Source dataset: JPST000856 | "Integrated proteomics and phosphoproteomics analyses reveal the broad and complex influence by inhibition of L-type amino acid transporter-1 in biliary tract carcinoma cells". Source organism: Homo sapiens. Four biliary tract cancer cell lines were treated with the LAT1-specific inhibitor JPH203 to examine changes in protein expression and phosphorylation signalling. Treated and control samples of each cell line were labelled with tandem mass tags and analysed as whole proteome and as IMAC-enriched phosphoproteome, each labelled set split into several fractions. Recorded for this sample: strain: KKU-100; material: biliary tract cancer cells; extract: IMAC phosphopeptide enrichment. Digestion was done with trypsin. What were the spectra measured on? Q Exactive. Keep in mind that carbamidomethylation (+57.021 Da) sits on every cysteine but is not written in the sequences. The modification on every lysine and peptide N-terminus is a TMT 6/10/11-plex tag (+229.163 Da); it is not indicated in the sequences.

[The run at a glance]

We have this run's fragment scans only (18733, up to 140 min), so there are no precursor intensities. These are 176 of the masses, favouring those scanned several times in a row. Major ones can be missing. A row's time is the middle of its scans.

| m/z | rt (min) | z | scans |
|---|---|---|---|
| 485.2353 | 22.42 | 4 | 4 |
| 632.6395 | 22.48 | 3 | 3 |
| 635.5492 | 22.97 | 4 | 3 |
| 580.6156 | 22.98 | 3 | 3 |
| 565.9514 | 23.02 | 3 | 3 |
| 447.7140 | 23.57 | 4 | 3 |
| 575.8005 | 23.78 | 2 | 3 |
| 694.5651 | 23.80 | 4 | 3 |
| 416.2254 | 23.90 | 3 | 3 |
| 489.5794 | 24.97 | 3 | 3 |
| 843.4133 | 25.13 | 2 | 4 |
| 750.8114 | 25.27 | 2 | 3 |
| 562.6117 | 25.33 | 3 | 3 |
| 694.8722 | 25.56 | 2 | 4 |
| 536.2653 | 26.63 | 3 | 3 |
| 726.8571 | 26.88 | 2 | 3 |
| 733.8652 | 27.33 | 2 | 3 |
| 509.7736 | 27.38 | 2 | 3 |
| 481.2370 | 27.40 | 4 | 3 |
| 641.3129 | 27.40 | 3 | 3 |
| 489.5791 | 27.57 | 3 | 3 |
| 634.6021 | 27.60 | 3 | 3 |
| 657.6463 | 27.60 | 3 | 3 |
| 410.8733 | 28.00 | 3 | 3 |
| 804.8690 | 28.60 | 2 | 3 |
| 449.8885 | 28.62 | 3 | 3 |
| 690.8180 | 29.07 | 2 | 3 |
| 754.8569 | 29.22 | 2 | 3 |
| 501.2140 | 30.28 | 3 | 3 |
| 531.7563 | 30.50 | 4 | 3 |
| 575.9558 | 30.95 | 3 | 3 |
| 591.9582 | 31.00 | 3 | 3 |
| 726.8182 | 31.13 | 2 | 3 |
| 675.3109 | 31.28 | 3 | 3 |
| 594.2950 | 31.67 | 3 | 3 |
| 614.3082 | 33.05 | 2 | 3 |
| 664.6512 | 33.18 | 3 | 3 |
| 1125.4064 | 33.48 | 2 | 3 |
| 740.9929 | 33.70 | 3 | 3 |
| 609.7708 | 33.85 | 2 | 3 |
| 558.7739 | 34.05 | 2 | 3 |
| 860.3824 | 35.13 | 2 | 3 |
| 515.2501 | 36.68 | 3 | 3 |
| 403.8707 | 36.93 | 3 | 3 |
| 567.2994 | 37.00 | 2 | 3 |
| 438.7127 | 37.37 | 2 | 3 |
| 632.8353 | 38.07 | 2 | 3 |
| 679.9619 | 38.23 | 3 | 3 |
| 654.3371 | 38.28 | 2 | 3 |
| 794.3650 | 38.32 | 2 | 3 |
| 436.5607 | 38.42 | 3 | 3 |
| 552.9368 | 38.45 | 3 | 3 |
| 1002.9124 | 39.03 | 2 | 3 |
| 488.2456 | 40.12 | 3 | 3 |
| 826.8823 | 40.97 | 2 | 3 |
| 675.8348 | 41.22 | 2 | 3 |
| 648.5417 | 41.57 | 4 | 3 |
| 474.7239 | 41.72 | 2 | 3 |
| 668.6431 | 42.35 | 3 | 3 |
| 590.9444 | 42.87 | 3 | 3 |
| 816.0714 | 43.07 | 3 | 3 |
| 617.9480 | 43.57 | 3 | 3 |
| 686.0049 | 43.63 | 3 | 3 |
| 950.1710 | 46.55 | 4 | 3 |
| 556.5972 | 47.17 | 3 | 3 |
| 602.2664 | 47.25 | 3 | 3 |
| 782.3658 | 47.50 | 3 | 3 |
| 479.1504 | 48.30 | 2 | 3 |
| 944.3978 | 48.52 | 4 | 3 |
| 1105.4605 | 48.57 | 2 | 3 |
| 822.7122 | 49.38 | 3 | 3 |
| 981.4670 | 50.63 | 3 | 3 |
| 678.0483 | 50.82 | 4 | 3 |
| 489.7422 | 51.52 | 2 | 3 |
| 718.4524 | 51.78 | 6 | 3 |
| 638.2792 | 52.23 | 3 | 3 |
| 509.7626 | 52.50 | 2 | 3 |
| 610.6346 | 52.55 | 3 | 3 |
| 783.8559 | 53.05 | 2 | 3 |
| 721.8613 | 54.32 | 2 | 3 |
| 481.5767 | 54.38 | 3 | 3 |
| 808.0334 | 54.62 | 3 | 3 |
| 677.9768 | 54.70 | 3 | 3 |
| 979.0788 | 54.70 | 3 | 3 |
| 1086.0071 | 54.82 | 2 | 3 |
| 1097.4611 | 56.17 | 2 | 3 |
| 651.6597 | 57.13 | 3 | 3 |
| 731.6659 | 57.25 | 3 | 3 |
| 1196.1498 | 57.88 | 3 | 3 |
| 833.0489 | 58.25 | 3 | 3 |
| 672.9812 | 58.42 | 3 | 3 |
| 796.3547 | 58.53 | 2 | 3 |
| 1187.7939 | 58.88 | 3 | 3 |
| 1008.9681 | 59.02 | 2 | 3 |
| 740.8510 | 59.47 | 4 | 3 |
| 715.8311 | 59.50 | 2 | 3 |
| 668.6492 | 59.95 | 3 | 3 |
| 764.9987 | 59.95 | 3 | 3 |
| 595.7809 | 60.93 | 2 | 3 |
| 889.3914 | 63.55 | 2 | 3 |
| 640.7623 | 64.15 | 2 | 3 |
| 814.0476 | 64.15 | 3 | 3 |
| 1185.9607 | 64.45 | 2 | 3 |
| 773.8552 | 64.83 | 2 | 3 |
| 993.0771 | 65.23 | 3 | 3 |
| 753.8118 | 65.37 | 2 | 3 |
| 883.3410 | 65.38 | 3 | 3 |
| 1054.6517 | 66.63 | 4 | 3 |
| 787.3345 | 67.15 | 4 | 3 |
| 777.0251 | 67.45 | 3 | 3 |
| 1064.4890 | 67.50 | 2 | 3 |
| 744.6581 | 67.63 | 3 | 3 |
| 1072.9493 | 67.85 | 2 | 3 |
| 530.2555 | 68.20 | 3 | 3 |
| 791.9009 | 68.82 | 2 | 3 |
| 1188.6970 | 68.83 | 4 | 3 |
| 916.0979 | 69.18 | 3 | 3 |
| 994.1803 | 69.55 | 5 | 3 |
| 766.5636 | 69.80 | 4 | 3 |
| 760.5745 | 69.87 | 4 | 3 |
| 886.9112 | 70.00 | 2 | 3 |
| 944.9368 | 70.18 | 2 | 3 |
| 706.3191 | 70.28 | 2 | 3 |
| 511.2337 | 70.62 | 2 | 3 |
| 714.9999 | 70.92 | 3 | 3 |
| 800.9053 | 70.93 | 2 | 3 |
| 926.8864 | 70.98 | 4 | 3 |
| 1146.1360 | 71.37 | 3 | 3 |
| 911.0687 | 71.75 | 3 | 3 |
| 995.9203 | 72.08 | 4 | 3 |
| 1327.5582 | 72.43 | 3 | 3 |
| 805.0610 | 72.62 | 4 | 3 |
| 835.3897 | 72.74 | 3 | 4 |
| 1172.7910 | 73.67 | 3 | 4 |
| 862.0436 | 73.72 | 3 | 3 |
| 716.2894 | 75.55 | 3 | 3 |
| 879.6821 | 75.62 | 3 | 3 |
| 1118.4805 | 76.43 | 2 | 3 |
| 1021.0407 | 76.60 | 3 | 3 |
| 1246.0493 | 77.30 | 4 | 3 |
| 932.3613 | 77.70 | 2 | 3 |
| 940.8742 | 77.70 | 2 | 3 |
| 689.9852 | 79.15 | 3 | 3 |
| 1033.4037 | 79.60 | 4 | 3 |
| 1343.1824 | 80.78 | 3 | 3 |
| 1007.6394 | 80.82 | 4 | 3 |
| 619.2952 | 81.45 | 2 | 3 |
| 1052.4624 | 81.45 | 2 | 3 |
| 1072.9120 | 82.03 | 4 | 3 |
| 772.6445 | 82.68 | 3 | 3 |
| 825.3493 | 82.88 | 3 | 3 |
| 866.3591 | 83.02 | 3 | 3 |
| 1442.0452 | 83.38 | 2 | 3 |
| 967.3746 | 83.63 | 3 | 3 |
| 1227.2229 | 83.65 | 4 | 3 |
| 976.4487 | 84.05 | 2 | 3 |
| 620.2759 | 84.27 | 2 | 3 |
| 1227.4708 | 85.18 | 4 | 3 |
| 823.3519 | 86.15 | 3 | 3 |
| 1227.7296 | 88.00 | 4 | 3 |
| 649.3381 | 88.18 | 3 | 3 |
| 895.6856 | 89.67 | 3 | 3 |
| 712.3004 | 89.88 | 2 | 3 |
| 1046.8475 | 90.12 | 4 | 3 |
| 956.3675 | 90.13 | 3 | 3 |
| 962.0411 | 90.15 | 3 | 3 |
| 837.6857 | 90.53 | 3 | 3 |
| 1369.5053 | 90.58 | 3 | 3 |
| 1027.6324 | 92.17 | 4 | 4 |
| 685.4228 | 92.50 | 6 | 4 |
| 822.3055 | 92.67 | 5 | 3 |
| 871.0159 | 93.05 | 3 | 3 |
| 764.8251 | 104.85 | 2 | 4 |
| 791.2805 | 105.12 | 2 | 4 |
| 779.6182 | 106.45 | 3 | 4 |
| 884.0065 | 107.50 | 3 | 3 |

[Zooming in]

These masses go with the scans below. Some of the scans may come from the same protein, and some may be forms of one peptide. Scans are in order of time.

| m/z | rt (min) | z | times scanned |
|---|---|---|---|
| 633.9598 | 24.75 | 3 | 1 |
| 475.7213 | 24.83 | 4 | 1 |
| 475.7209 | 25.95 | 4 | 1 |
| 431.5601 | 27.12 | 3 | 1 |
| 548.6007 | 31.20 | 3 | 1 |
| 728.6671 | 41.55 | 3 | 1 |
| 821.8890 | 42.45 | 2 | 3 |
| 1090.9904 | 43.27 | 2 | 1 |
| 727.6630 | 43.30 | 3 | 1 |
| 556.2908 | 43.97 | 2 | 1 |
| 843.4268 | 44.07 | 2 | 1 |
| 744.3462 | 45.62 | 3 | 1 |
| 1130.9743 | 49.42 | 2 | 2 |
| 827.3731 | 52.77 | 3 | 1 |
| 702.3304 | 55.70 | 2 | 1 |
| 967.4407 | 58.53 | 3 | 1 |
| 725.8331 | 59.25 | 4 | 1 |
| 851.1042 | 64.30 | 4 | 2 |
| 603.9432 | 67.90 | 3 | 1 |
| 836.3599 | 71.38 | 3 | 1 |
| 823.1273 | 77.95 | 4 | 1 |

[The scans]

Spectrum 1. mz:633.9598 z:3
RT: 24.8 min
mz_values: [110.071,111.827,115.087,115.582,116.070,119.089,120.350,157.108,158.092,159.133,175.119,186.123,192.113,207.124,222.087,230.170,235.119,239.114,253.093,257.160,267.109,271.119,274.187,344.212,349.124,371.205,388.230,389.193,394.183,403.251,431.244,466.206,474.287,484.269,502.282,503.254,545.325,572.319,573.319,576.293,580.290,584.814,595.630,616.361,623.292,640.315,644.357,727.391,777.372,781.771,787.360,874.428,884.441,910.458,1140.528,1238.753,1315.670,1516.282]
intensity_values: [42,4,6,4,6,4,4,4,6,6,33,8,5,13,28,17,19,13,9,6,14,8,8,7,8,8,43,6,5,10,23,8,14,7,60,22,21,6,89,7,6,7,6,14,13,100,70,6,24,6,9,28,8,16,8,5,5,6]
Marked peaks:
- 110.071: H immonium
- 157.108: y1-18
- 158.092: y1-17
- 175.119: y1
- 207.124: int(PH-28)
- 230.170: intact tag
- 235.119: int(PH)
- 253.093: int(HD)
- 257.160: y2-17
- 274.187: y2
- 344.212: b2
- 371.205: y3-17
- 388.230: y3
- 389.193: y6^2+
- 403.251: a3
- 431.244: b3
- 466.206: int(HDNV)
- 474.287: a4
- 484.269: b4-18
- 502.282: b4
- 503.254: y4
- 545.325: a5
- 573.319: b5
- 616.361: a6
- 623.292: y5-17
- 640.315: y5
- 644.357: b6
- 727.391: b7-18
- 777.372: y6
- 874.428: y7
First choice: GGSAAATS[Phospho]NPHHDNVR
Estimated confidence: likely
Alternatives: GGSAAAT[Phospho]SNPHHDNVR (long shot)
From: Mitochondrial fission factor (MFF, Q9GZY8)

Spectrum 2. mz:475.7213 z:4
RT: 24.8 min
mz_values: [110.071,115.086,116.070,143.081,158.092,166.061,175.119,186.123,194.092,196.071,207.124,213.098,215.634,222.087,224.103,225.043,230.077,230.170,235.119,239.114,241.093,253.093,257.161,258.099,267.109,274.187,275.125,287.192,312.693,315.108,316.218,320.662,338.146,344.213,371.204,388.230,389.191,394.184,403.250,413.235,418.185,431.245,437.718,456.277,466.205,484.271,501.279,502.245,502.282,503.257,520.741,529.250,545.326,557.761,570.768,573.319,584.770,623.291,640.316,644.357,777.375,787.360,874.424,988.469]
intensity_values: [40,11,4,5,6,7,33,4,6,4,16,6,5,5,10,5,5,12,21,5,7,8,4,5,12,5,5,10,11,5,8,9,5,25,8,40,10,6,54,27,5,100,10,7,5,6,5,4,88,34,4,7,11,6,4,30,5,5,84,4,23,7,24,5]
Marked peaks:
- 110.071: H immonium
- 115.086: int(AA-28)
- 143.081: int(AA)
- 158.092: y1-17
- 175.119: y1
- 207.124: int(PH-28)
- 230.077: int(DN)
- 230.170: intact tag
- 235.119: int(PH)
- 253.093: int(HD)
- 257.161: y2-17
- 274.187: y2
- 275.125: int(HH)
- 287.192: b1
- 316.218: a2
- 320.662: y5^2+
- 344.213: b2
- 371.204: y3-17
- 388.230: y3
- 389.191: y6^2+
- 403.250: a3
- 413.235: b3-18
- 431.245: b3
- 437.718: y7^2+
- 466.205: int(HDNV)
- 484.271: b4-18
- 502.282: b4
- 503.257: y4
- 529.250: y9-98^2+
- 545.326: a5
- 573.319: b5
- 623.291: y5-17
- 640.316: y5
- 644.357: b6
- 777.375: y6
- 874.424: y7
- 988.469: y8
First choice: GGSAAATS[Phospho]NPHHDNVR
Estimated confidence: very likely
Alternatives: GGSAAAT[Phospho]SNPHHDNVR (long shot)
From: Mitochondrial fission factor (MFF, Q9GZY8)

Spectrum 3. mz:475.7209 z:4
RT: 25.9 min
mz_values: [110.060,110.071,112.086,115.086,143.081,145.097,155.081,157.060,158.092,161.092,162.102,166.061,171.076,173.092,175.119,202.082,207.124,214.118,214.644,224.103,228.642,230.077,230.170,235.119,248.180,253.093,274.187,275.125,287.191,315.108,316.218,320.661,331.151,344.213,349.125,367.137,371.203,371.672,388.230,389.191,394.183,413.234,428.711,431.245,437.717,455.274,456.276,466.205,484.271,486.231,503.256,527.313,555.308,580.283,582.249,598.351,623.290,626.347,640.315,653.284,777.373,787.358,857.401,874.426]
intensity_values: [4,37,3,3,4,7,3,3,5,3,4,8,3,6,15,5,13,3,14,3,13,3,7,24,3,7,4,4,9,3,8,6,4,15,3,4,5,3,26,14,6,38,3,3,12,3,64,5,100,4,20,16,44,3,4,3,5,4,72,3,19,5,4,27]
The same precursor as scan 2. A modification may sit on another residue here, which would move the fragments between the two sites. The peaks in common include scan 2's y3, y4, y5, y5^2+, y6, y6^2+, y7 and y7^2+.
Marked peaks:
- 110.071: H immonium
- 112.086: R-17 immonium
- 115.086: int(AA-28)
- 143.081: int(AA)
- 145.097: int(AT-28)
- 155.081: int(AT-18)
- 158.092: y1-17
- 173.092: int(AT)
- 175.119: y1
- 202.082: int(SN)
- 207.124: int(PH-28)
- 214.118: int(NV)
- 230.077: int(DN)
- 230.170: intact tag
- 235.119: int(PH)
- 253.093: int(HD)
- 274.187: y2
- 275.125: int(HH)
- 287.191: b1
- 316.218: a2
- 320.661: y5^2+
- 344.213: b2
- 367.137: int(HDN)
- 371.203: y3-17
- 388.230: y3
- 389.191: y6^2+
- 413.234: b3-98
- 428.711: y7-18^2+
- 437.717: y7^2+
- 466.205: int(HDNV)
- 484.271: b4-98
- 486.231: y4-17
- 503.256: y4
- 555.308: b5-98
- 582.249: b4
- 623.290: y5-17
- 626.347: b6-98
- 640.315: y5
- 653.284: b5
- 777.373: y6
- 857.401: y7-17
- 874.426: y7
First choice: GGS[Phospho]AAATSNPHHDNVR
Estimated confidence: near certain
From: Mitochondrial fission factor (MFF, Q9GZY8)

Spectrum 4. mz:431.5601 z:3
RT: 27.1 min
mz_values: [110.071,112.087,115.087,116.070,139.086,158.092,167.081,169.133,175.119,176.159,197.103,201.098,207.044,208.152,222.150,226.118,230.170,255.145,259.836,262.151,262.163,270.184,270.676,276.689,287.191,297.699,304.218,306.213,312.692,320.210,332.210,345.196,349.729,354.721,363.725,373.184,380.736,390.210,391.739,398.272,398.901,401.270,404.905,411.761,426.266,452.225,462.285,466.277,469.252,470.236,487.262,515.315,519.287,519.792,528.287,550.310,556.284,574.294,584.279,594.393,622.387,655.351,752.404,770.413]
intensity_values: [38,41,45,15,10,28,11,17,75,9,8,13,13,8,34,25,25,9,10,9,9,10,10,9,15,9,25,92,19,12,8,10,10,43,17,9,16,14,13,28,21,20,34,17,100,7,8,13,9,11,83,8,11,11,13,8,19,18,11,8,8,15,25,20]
Marked peaks:
- 112.087: R-17 immonium
- 158.092: y1-17
- 175.119: y1
- 222.150: b2^2+
- 226.118: int(PQ)
- 230.170: intact tag
- 262.151: y2
- 262.163: b3-17^2+
- 270.676: b3^2+
- 287.191: b1
- 320.210: b4^2+
- 354.721: b5-98^2+
- 373.184: y3-17
- 390.210: y3
- 398.901: prec-98^3+
- 426.266: b2-17
- 469.252: y4-18
- 470.236: y4-17
- 487.262: y4
- 556.284: y5-98
- 622.387: b4-17
- 655.351: y6-98
- 752.404: y7-98
First choice: GRPVS[Phospho]PQSR
Estimated confidence: near certain
From: Protein TANC1 (TANC1, Q9C0D5)

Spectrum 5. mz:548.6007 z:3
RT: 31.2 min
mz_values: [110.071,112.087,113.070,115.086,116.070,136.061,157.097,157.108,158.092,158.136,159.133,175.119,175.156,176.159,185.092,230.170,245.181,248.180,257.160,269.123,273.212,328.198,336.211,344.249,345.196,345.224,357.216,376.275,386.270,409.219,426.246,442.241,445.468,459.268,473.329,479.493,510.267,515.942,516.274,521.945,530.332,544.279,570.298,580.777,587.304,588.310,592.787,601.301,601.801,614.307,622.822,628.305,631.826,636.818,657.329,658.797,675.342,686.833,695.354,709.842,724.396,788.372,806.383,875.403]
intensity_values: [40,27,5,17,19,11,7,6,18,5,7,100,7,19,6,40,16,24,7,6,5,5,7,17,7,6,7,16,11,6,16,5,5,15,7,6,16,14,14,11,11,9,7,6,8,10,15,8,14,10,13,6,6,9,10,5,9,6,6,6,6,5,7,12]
Marked peaks:
- 112.087: R-17 immonium
- 157.108: y1-18
- 158.092: y1-17
- 175.119: y1
- 230.170: intact tag
- 257.160: y2-17
- 328.198: y3-17
- 336.211: b3^2+
- 345.224: y3
- 386.270: b1
- 442.241: y4-17
- 459.268: y4
- 515.942: prec-98^3+
- 516.274: prec-98^3+ isotope
- 544.279: b7-98^2+
- 570.298: y5-18
- 580.777: y10-98^2+
- 588.310: y5
- 601.301: b8-98^2+
- 636.818: b9-98^2+
- 657.329: y6-18
- 675.342: y6
- 788.372: y7-18
- 806.383: y7
- 875.403: y8-98
First choice: RERS[Phospho]MSENAVR
Estimated confidence: likely
Alternatives: RERSMS[Phospho]ENAVR (long shot)
From: Mitochondrial fission factor (MFF, Q9GZY8)

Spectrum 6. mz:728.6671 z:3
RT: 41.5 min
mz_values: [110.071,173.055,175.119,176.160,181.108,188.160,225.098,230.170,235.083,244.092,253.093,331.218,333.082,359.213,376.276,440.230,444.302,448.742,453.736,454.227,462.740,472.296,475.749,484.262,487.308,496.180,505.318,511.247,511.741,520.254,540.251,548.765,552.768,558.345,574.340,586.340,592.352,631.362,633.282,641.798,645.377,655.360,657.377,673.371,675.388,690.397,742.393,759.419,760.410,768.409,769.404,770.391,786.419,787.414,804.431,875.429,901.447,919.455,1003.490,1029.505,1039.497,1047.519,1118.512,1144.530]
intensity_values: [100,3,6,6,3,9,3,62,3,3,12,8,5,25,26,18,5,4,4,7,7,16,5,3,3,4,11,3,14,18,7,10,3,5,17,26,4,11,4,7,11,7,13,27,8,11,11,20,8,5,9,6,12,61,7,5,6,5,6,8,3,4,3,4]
Marked peaks:
- 110.071: H immonium
- 173.055: int(DG)
- 225.098: int(HD-28)
- 230.170: intact tag
- 244.092: int(DGA)
- 253.093: int(HD)
- 331.218: a1
- 359.213: b1
- 376.276: y1
- 444.302: a2
- 453.736: b6-18^2+
- 454.227: b6-17^2+
- 462.740: b6^2+
- 472.296: b2
- 487.308: y2-18
- 505.318: y2
- 511.247: b7-18^2+
- 511.741: b7-17^2+
- 520.254: b7^2+
- 540.251: b8-17^2+
- 548.765: b8^2+
- 558.345: a3
- 574.340: y3-98
- 586.340: b3
- 633.282: b10-17^2+
- 641.798: b10^2+
- 645.377: a4
- 655.360: b4-18
- 673.371: b4
- 675.388: y4-98
- 759.419: a5
- 769.404: b5-18
- 770.391: b5-17
- 787.414: b5
- 804.431: y5-98
- 919.455: y6-98
- 1039.497: b7
- 1047.519: y8-98
First choice: ELNSNHDGADETS[Phospho]EK
Estimated confidence: toss-up
Alternatives: ELNSNHDGADET[Phospho]SEK (toss-up)
From: Isoform 2 of Protein SET (SET, Q01105-2)

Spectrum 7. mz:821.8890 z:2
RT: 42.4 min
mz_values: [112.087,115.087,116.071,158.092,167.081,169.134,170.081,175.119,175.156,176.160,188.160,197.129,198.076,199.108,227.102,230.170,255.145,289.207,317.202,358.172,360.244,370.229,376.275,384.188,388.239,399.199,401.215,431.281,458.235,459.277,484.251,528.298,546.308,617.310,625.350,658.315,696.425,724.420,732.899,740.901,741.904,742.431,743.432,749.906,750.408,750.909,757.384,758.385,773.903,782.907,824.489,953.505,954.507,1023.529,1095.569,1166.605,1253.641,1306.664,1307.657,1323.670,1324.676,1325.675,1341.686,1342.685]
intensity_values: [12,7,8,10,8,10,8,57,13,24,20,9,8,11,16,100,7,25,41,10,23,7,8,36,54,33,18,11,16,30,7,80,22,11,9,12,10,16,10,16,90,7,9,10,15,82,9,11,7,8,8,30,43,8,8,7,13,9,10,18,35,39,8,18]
Marked peaks:
- 112.087: R-17 immonium
- 158.092: y1-17
- 175.119: y1
- 230.170: intact tag
- 289.207: a1
- 317.202: b1
- 360.244: a2
- 370.229: b2-18
- 384.188: y3-17
- 388.239: b2
- 401.215: y3
- 431.281: a3
- 459.277: b3
- 484.251: y4-64
- 528.298: b4-18
- 546.308: b4
- 625.350: b5-18
- 724.420: b6-18
- 742.431: b6
First choice: SAASPVVS[Phospho]SM[Oxidation]PER
Estimated confidence: likely
Alternatives: SAASPVVSS[Phospho]M[Oxidation]PER (long shot); SAAS[Phospho]PVVSSM[Oxidation]PER (long shot)
From: Protein SON (SON, P18583)

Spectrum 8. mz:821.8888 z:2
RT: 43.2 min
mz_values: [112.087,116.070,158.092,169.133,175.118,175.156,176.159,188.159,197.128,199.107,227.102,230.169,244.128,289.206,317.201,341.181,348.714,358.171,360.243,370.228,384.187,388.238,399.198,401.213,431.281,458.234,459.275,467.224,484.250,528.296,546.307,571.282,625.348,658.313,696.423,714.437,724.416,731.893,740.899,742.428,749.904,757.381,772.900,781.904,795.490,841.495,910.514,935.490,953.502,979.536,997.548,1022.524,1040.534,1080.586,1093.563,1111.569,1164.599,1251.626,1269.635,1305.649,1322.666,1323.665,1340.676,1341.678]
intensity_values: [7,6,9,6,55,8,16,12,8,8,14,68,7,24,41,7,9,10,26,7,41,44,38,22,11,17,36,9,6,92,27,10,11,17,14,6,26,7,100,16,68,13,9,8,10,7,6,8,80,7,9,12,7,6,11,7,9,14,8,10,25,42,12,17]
Marked peaks:
- 112.087: R-17 immonium
- 158.092: y1-17
- 175.118: y1
- 230.169: intact tag
- 289.206: a1
- 317.201: b1
- 360.243: a2
- 370.228: b2-18
- 384.187: y3-17
- 388.238: b2
- 401.213: y3
- 431.281: a3
- 459.275: b3
- 484.250: y4-64
- 528.296: b4-18
- 546.307: b4
- 571.282: y5-64
- 625.348: b5-18
- 714.437: a6
- 724.416: b6-18
- 742.428: b6
- 772.900: prec-98^2+
- 841.495: b7
- 910.514: b8-98
- 997.548: b9-98
First choice: SAASPVVS[Phospho]SM[Oxidation]PER
Estimated confidence: likely
Alternatives: SAASPVVSS[Phospho]M[Oxidation]PER (long shot)
From: Protein SON (SON, P18583)

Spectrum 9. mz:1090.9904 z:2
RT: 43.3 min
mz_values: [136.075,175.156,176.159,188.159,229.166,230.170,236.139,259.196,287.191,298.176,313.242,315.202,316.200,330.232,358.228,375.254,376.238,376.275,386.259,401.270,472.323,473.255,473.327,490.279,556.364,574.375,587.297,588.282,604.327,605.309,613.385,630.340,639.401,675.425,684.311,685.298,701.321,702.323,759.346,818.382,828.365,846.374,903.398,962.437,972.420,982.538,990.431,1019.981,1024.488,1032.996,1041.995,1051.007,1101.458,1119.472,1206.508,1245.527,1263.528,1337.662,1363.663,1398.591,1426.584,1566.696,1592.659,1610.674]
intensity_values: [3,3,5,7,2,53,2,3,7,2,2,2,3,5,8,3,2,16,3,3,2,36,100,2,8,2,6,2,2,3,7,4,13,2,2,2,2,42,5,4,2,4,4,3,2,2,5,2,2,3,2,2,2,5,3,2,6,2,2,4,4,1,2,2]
Marked peaks:
- 136.075: Y immonium
- 230.170: intact tag
- 259.196: a1
- 287.191: b1
- 330.232: a2
- 358.228: b2
- 376.275: y1
- 473.255: b3
- 473.327: y2
- 556.364: y3-18
- 574.375: y3
- 587.297: b4
- 684.311: b5-18
- 685.298: b5-17
- 702.323: b5
- 759.346: b6
- 818.382: a7
- 828.365: b7-18
- 846.374: b7
- 903.398: b8
- 962.437: a9
- 972.420: b9-18
- 990.431: b9
- 1041.995: prec-98^2+
- 1101.458: b10-18
- 1119.472: b10
- 1206.508: b11
- 1263.528: b12
- 1398.591: a13
- 1426.584: b13
- 1610.674: b15-98
First choice: GADNDGSGSESGYT[Phospho]TPK
Estimated confidence: toss-up
Alternatives: GADNDGSGSESGYTT[Phospho]PK (long shot); GADNDGSGSESGY[Phospho]TTPK (long shot)
From: FMR1-interacting protein NUFIP2 (NUFIP2, Q7Z417)

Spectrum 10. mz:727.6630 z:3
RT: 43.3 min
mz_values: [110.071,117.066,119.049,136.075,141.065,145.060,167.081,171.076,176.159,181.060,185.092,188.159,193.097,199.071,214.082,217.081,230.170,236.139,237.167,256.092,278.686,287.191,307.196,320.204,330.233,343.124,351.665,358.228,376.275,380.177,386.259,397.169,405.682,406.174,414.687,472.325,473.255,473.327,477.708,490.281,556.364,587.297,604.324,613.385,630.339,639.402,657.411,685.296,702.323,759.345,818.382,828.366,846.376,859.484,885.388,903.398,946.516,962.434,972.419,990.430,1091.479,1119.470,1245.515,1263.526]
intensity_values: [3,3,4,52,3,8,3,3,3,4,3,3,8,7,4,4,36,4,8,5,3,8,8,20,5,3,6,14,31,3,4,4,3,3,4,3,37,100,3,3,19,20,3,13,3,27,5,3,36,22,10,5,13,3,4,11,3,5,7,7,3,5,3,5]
Marked peaks:
- 117.066: int(GS-28)
- 136.075: Y immonium
- 145.060: int(GS)
- 199.071: int(SE-18)
- 217.081: int(SE)
- 230.170: intact tag
- 237.167: y2^2+
- 278.686: y3-98^2+
- 287.191: b1
- 330.233: a2
- 358.228: b2
- 376.275: y1
- 473.255: b3
- 473.327: y2
- 556.364: y3-98
- 587.297: b4
- 657.411: y4-98
- 685.296: b5-17
- 702.323: b5
- 759.345: b6
- 818.382: a7
- 828.366: b7-18
- 846.376: b7
- 885.388: b8-18
- 903.398: b8
- 962.434: a9
- 972.419: b9-18
- 990.430: b9
- 1091.479: a10
- 1119.470: b10
- 1245.515: b12-18
- 1263.526: b12
First choice: GADNDGSGSESGYTT[Phospho]PK
Estimated confidence: near certain
From: FMR1-interacting protein NUFIP2 (NUFIP2, Q7Z417)

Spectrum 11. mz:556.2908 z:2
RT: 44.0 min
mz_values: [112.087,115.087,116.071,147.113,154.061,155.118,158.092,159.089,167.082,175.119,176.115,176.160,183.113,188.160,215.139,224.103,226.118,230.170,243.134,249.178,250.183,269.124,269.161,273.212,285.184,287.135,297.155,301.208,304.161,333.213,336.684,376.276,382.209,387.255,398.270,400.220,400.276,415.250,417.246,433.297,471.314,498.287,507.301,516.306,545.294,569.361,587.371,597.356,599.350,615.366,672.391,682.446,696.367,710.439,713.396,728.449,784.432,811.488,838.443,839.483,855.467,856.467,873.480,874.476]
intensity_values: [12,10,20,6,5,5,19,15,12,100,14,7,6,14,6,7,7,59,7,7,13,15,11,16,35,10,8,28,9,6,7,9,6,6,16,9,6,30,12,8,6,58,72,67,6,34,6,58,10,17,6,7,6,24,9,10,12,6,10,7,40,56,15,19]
Marked peaks:
- 112.087: R-17 immonium
- 158.092: y1-17
- 175.119: y1
- 215.139: int(LE-28)
- 230.170: intact tag
- 243.134: int(LE)
- 273.212: a1
- 287.135: y2-17
- 301.208: b1
- 304.161: y2
- 387.255: a2
- 400.220: y3-17
- 415.250: b2
- 417.246: y3
- 498.287: b3-98
- 507.301: prec-98^2+
- 597.356: b4-98
- 599.350: y5-98
- 710.439: b5-98
- 713.396: y6-98
- 839.483: b6-98
First choice: ANT[Phospho]VLER
Estimated confidence: near certain
From: Proton-transporting V-type ATPase complex assembly regulator TMEM9 (TMEM9, Q9P0T7)

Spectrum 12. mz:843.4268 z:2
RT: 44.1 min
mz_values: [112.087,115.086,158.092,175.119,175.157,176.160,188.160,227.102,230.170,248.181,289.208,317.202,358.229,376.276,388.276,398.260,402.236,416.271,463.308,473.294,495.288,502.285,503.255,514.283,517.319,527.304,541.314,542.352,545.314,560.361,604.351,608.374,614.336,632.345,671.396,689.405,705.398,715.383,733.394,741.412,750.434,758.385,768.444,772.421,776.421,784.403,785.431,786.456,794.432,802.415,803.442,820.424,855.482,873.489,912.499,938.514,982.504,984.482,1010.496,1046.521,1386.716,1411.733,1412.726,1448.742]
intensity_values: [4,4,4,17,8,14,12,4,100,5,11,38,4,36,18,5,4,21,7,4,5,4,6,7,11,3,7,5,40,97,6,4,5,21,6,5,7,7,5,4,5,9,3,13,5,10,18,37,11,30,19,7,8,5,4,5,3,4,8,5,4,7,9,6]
Marked peaks:
- 227.102: int(PE)
- 230.170: intact tag
- 289.208: a1
- 317.202: b1
- 376.276: y1
- 388.276: a2
- 398.260: b2-18
- 416.271: b2
- 463.308: y2
- 517.319: a3
- 527.304: b3-18
- 542.352: y3-18
- 545.314: b3
- 560.361: y3
- 604.351: a4
- 614.336: b4-18
- 632.345: b4
- 671.396: y4-18
- 689.405: y4
- 705.398: a5
- 715.383: b5-18
- 733.394: b5
- 768.444: y5-18
- 786.456: y5
- 794.432: prec-98^2+
- 802.415: b6-98
- 855.482: y6-98
First choice: SVESTS[Phospho]PEPSK
Estimated confidence: very likely
From: Protein SON (SON, P18583)

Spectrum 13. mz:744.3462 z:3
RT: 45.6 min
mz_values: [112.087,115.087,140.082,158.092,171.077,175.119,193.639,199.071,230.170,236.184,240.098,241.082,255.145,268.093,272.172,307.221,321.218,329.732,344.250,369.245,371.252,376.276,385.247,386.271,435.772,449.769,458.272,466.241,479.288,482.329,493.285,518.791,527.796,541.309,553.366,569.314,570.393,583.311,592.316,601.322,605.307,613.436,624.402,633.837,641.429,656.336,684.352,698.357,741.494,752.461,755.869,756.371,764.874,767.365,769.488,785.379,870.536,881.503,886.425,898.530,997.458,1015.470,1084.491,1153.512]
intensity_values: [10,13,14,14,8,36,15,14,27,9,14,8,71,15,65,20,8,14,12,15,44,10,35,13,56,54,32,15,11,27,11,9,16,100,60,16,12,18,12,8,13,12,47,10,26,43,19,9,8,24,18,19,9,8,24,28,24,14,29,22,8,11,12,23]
Marked peaks:
- 112.087: R-17 immonium
- 158.092: y1-17
- 175.119: y1
- 193.639: b1^2+
- 230.170: intact tag
- 255.145: y2-17
- 272.172: y2
- 321.218: b4^2+
- 385.247: b5^2+
- 386.271: b1
- 449.769: b6^2+
- 458.272: y4
- 482.329: b2-17
- 493.285: b7^2+
- 527.796: b8-98^2+
- 541.309: y5-64
- 553.366: b3-17
- 570.393: b3
- 592.316: b9-98^2+
- 605.307: y5
- 613.436: a4
- 624.402: b4-17
- 641.429: b4
- 656.336: y6-64
- 741.494: a5
- 752.461: b5-17
- 764.874: b12-98^2+
- 769.488: b5
- 785.379: y7-64
- 870.536: a6
- 881.503: b6-17
- 886.425: y8-64
- 898.530: b6
- 1015.470: y9-64
First choice: RLAAQESS[Phospho]ETEDM[Oxidation]SVPR
Estimated confidence: likely
Alternatives: RLAAQESSET[Phospho]EDM[Oxidation]SVPR (long shot); RLAAQES[Phospho]SETEDM[Oxidation]SVPR (long shot)
From: WASH complex subunit 2A (WASHC2A, Q641Q2)

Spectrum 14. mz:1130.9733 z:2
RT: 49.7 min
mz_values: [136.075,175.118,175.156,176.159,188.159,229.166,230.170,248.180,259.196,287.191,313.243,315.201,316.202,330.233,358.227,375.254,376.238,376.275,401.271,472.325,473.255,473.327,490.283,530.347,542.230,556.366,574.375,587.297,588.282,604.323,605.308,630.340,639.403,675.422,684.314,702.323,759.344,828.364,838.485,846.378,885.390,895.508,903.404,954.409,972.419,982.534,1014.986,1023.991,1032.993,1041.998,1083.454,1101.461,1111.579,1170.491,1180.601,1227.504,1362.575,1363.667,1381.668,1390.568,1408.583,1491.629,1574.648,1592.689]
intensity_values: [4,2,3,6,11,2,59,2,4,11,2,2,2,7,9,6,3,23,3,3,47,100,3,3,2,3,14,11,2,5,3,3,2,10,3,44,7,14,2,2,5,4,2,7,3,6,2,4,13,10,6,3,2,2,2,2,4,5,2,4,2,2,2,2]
Marked peaks:
- 136.075: Y immonium
- 230.170: intact tag
- 259.196: a1
- 287.191: b1
- 330.233: a2
- 358.227: b2
- 376.275: y1
- 473.255: b3
- 473.327: y2
- 556.366: y3-18
- 574.375: y3
- 587.297: b4
- 675.422: y4
- 684.314: b5-18
- 702.323: b5
- 759.344: b6
- 828.364: b7-18
- 838.485: y5
- 846.378: b7
- 885.390: b8-18
- 895.508: y6
- 903.404: b8
- 972.419: b9-98
- 1101.461: b10-98
First choice: GADNDGSGS[Phospho]ES[Phospho]GYTTPK
Estimated confidence: toss-up
Alternatives: GADNDGS[Phospho]GS[Phospho]ESGYTTPK (long shot); GADNDGS[Phospho]GSES[Phospho]GYTTPK (long shot)
From: FMR1-interacting protein NUFIP2 (NUFIP2, Q7Z417)

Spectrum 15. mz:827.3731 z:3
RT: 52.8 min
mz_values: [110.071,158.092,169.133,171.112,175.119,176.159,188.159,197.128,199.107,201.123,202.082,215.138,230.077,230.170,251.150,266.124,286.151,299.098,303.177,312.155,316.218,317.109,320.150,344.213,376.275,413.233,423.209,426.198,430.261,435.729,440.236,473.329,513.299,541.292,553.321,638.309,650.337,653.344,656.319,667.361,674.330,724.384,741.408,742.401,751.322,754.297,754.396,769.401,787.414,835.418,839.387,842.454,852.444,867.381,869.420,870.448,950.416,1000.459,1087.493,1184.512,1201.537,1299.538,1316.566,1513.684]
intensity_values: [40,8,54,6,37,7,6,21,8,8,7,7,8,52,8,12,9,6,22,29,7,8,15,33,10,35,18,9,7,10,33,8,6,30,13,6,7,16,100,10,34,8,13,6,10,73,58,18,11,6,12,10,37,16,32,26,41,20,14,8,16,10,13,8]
Marked peaks:
- 110.071: H immonium
- 158.092: y1-17
- 169.133: int(PV-28)
- 171.112: int(TP-28)
- 175.119: y1
- 197.128: int(PV)
- 199.107: int(TP)
- 202.082: int(NS)
- 215.138: int(IT)
- 230.077: int(DN)
- 230.170: intact tag
- 251.150: int(IH)
- 266.124: int(HQ)
- 286.151: y2-17
- 299.098: int(DNS-18)
- 303.177: y2
- 312.155: int(PVD)
- 316.218: a1
- 317.109: int(DNS)
- 344.213: b1
- 413.233: b2-98
- 423.209: y3-17
- 426.198: int(PVDN)
- 440.236: y3
- 541.292: b3-98
- 553.321: y4
- 650.337: y5-17
- 656.319: b4-98
- 667.361: y5
- 754.297: b4
- 754.396: y6
- 769.401: b5-98
- 839.387: a5
- 867.381: b5
- 869.420: y7
- 870.448: b6-98
- 950.416: b6-18
- 1000.459: y8
- 1087.493: y9
- 1184.512: y10-17
- 1201.537: y10
- 1299.538: y11-17
- 1316.566: y11
First choice: NS[Phospho]QDITPVDNSMDSNIHQR
Estimated confidence: near certain
From: Neogenin (NEO1, Q92859)

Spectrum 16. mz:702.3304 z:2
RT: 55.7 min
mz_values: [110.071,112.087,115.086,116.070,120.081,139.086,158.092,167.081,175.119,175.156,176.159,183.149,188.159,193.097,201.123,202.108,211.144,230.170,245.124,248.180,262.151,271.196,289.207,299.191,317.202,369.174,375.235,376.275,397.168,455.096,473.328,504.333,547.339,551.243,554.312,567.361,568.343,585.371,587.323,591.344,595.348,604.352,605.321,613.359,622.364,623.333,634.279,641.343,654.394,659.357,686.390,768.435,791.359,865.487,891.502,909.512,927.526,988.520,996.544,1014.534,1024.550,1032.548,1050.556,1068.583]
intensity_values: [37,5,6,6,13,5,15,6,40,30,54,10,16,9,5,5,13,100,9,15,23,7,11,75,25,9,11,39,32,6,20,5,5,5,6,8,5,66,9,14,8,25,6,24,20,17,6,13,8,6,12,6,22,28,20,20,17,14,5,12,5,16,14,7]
Marked peaks:
- 112.087: R-17 immonium
- 158.092: y1-17
- 175.119: y1
- 230.170: intact tag
- 245.124: y2-17
- 262.151: y2
- 369.174: a1
- 375.235: y3
- 397.168: b1
- 551.243: b3
- 554.312: b4-98
- 567.361: y5-18
- 568.343: y5-17
- 585.371: y5
- 634.279: b4-18
- 654.394: y6-98
- 909.512: y9-98
First choice: S[Phospho]PGTS[Phospho]PLLSR
Estimated confidence: near certain
From: La-related protein 6 (LARP6, Q9BRS8)

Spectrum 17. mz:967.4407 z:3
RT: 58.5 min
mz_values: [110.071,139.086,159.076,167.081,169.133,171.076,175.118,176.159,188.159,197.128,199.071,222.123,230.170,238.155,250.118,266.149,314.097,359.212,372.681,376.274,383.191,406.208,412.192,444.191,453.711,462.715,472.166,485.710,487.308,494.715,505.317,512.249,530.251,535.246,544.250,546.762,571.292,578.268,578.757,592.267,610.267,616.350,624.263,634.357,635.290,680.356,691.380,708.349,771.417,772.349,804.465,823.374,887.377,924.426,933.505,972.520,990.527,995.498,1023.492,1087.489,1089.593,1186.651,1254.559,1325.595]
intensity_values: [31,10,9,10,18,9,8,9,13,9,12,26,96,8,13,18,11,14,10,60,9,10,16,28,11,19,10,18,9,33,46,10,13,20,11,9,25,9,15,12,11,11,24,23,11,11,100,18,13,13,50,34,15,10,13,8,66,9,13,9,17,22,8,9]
Marked peaks:
- 110.071: H immonium
- 159.076: int(GT)
- 169.133: int(PV-28)
- 197.128: int(PV)
- 230.170: intact tag
- 359.212: b1
- 376.274: y1
- 383.191: int(PVGE)
- 444.191: b5^2+
- 485.710: b6-98^2+
- 487.308: y2-18
- 505.317: y2
- 535.246: b7-98^2+
- 571.292: b3-64
- 616.350: y3-18
- 634.357: y3
- 635.290: b3
- 691.380: y4
- 708.349: b4-64
- 772.349: b4
- 804.465: y5
- 823.374: b5-64
- 887.377: b5
- 933.505: y6
- 972.520: y7-18
- 990.527: y7
- 1089.593: y8
- 1186.651: y9
First choice: EM[Oxidation]EHN[Deamidated]T[Phospho]VCAAGTSPVGEIGEEK
Estimated confidence: very likely
From: Protein SON (SON, P18583)

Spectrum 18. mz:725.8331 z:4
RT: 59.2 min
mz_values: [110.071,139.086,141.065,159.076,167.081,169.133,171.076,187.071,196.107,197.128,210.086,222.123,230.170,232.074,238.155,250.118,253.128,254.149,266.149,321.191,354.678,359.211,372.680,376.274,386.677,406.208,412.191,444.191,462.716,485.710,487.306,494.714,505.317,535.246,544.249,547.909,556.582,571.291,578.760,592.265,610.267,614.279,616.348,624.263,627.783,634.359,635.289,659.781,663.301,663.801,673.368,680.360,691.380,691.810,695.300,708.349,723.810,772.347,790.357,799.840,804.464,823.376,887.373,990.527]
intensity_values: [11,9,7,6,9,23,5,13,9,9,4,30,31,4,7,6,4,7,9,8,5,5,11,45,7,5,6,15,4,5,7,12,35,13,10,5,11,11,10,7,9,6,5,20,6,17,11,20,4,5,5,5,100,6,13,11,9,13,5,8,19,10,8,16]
Same neutral mass as scan 17, in a different charge state. Recurring here: that scan's b5, b5^2+, y1, y2, y3, y4, y5 and y7.
Marked peaks:
- 110.071: H immonium
- 141.065: int(GT-18)
- 159.076: int(GT)
- 169.133: int(PV-28)
- 187.071: int(GE)
- 197.128: int(PV)
- 230.170: intact tag
- 232.074: int(CA)
- 254.149: int(PVG)
- 359.211: b1
- 376.274: y1
- 386.677: b4^2+
- 444.191: b5^2+
- 485.710: b6-98^2+
- 487.306: y2-18
- 505.317: y2
- 535.246: b7-98^2+
- 571.291: b3-64
- 616.348: y3-18
- 634.359: y3
- 635.289: b3
- 673.368: y4-18
- 691.380: y4
- 708.349: b4-64
- 772.347: b4
- 804.464: y5
- 823.376: b5-64
- 887.373: b5
- 990.527: y7
First choice: EM[Oxidation]EHN[Deamidated]T[Phospho]VCAAGTSPVGEIGEEK
Estimated confidence: very likely
From: Protein SON (SON, P18583)

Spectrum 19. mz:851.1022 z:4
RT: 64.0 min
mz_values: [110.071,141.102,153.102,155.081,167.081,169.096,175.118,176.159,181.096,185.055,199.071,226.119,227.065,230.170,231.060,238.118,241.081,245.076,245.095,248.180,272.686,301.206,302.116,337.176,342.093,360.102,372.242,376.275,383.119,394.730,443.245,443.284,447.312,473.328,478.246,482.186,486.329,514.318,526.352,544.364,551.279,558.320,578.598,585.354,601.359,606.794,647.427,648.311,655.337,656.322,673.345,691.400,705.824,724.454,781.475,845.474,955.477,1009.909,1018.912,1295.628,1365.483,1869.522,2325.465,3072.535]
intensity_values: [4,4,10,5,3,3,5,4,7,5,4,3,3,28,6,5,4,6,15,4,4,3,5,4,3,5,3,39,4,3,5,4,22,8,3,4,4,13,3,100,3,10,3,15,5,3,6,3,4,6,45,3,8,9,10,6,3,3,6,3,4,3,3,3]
Marked peaks:
- 141.102: int(PA-28)
- 155.081: int(PG)
- 169.096: int(PA)
- 227.065: int(ED-18)
- 230.170: intact tag
- 231.060: int(DD)
- 245.076: int(ED)
- 245.095: int(PM[Oxidation])
- 272.686: y3^2+
- 302.116: int(GPM[Oxidation])
- 337.176: b4^2+
- 342.093: int(DED-18)
- 360.102: int(DED)
- 376.275: y1
- 394.730: y5^2+
- 447.312: y2
- 478.246: b7^2+
- 526.352: y3-18
- 544.364: y3
- 558.320: b3
- 606.794: b9^2+
- 648.311: b10-98^2+
- 655.337: b4-18
- 656.322: b4-17
- 673.345: b4
- 691.400: y4
- 705.824: b11-98^2+
- 724.454: y5-64
- 781.475: y6-64
- 845.474: y6
- 955.477: b7
First choice: GRDDPGQQET[Phospho]DS[Phospho]S[Phospho]EDEDIIGPM[Oxidation]PAK
Estimated confidence: near certain
From: GPALPP motifs-containing protein 1 (GPALPP1, Q8IXQ4)

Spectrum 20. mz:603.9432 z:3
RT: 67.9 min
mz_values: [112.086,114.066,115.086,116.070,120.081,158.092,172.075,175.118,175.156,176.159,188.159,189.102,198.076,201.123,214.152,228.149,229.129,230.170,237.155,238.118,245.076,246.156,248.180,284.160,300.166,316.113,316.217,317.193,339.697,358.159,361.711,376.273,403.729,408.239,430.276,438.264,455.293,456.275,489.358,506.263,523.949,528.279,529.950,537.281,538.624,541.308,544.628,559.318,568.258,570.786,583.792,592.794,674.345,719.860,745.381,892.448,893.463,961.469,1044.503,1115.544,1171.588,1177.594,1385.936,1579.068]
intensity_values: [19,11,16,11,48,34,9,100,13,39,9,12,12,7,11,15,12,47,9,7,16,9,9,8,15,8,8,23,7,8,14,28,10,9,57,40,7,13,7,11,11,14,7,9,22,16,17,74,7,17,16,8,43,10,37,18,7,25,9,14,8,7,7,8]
Marked peaks:
- 112.086: R-17 immonium
- 120.081: F immonium
- 158.092: y1-17
- 175.118: y1
- 228.149: b2-18^2+
- 229.129: y2-17
- 230.170: intact tag
- 237.155: b2^2+
- 245.076: int(DE)
- 246.156: y2
- 300.166: y3-17
- 316.113: int(ADE)
- 317.193: y3
- 358.159: int(DEL)
- 430.276: y4
- 455.293: b2-18
- 456.275: b2-17
- 541.308: y5-18
- 559.318: y5
- 674.345: y6
- 745.381: y7
- 892.448: y8
- 961.469: y9-98
First choice: SRPT[Phospho]S[Phospho]FADELAAR
Estimated confidence: likely
Alternatives: S[Phospho]RPTS[Phospho]FADELAAR (long shot)
From: WASH complex subunit 2A (WASHC2A, Q641Q2) (or a close relative)

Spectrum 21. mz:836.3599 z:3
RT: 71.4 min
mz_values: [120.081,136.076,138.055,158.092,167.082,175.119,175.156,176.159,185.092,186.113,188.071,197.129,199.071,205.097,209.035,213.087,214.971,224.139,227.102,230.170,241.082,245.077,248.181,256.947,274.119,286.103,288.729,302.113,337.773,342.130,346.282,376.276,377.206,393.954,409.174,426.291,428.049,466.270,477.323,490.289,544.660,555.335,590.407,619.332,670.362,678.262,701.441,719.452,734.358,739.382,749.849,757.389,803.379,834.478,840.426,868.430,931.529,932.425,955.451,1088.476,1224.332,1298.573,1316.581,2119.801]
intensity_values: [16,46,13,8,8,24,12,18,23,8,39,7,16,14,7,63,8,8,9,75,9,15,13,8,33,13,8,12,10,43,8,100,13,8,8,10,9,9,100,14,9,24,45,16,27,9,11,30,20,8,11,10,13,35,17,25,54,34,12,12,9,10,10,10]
Marked peaks:
- 136.076: Y immonium
- 185.092: int(PD-28)
- 213.087: int(PD)
- 227.102: int(EP)
- 230.170: intact tag
- 245.077: int(ED)
- 342.130: int(EPD)
- 376.276: y1
- 377.206: b1
- 426.291: b2-64
- 466.270: y6^2+
- 477.323: y2
- 490.289: b2
- 555.335: b3-64
- 590.407: y3
- 619.332: b3
- 670.362: b4-64
- 701.441: y4-18
- 719.452: y4
- 734.358: b4
- 803.379: b5-98
- 834.478: y5
- 931.529: y6
- 932.425: b6-98
First choice: M[Oxidation]LEDS[Phospho]ESS[Phospho]YEPDELTK
Estimated confidence: toss-up
Alternatives: M[Oxidation]LEDS[Phospho]ES[Phospho]SYEPDELTK (long shot); M[Oxidation]LEDS[Phospho]ESSY[Phospho]EPDELTK (long shot); M[Oxidation]LEDSES[Phospho]S[Phospho]YEPDELTK (long shot)
From: Neogenin (NEO1, Q92859)

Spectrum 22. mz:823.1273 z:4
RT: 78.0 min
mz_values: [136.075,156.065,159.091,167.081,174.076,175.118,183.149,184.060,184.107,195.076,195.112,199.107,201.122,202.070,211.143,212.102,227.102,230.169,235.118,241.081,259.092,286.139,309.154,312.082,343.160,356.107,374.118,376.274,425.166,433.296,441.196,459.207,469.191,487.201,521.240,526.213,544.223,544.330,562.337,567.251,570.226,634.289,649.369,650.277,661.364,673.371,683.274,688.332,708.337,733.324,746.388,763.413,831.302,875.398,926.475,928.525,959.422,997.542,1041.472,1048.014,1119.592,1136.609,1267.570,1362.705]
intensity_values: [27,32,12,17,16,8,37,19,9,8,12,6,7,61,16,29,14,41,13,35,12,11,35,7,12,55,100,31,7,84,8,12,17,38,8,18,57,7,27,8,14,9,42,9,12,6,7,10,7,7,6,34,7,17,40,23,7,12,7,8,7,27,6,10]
Marked peaks: no assignments
First choice: unknown

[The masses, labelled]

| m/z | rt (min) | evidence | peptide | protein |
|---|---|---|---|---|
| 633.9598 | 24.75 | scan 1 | GGSAAATS[Phospho]NPHHDNVR (site uncertain) | MFF |
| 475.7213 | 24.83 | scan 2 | GGSAAATS[Phospho]NPHHDNVR (site uncertain) | MFF |
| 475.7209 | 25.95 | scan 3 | GGS[Phospho]AAATSNPHHDNVR | MFF |
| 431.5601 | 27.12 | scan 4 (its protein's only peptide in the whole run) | GRPVS[Phospho]PQSR | TANC1 (rests on one peptide) |
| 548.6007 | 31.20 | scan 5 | RERS[Phospho]MSENAVR (site uncertain) | MFF |
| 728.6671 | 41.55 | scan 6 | ELNSNHDGADETS[Phospho]EK (site uncertain) | SET |
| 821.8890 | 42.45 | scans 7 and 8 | SAASPVVS[Phospho]SM[Oxidation]PER (site uncertain) | SON |
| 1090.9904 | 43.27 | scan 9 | GADNDGSGSESGYT[Phospho]TPK (site uncertain) | NUFIP2 |
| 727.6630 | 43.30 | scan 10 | GADNDGSGSESGYTT[Phospho]PK | NUFIP2 |
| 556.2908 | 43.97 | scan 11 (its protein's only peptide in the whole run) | ANT[Phospho]VLER | TMEM9 (rests on one peptide) |
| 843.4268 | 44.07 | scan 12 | SVESTS[Phospho]PEPSK | SON |
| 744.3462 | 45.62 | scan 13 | RLAAQESS[Phospho]ETEDM[Oxidation]SVPR (site uncertain) | WASHC2A |
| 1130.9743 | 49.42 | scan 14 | GADNDGSGS[Phospho]ES[Phospho]GYTTPK (site uncertain) | NUFIP2 |
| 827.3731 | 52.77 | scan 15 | NS[Phospho]QDITPVDNSMDSNIHQR | NEO1 |
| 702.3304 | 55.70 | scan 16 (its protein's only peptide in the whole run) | S[Phospho]PGTS[Phospho]PLLSR | LARP6 (rests on one peptide) |
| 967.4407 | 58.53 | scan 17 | EM[Oxidation]EHN[Deamidated]T[Phospho]VCAAGTSPVGEIGEEK | SON |
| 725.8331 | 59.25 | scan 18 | EM[Oxidation]EHN[Deamidated]T[Phospho]VCAAGTSPVGEIGEEK | SON |
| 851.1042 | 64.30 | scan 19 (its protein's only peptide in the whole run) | GRDDPGQQET[Phospho]DS[Phospho]S[Phospho]EDEDIIGPM[Oxidation]PAK | GPALPP1 (rests on one peptide) |
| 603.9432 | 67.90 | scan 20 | SRPT[Phospho]S[Phospho]FADELAAR (site uncertain) | WASHC2A (or a close relative) |
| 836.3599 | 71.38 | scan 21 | M[Oxidation]LEDS[Phospho]ESS[Phospho]YEPDELTK (site uncertain) | NEO1 |
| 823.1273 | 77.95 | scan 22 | not assigned | - |

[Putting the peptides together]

- Scans 1, 2, 3 and 5: 2 peptides of Mitochondrial fission factor (MFF, Q9GZY8). These scans cover residues 152-162 and 256-271 of its 342 residues.
- Scans 7, 8, 12, 17 and 18: 3 peptides of Protein SON (SON, P18583). These scans cover residues 278-288, 1544-1565 and 1766-1778 of its 2426 residues.
- Scans 13 and 20: 2 peptides of WASH complex subunit 2A (WASHC2A, Q641Q2). These scans cover residues 284-296 and 1047-1063 of its 1341 residues. 1 of the peptides could also come from a close relative.
- Scans 15 and 21: 2 peptides of Neogenin (NEO1, Q92859). These scans cover residues 1193-1211 and 1428-1443 of its 1461 residues.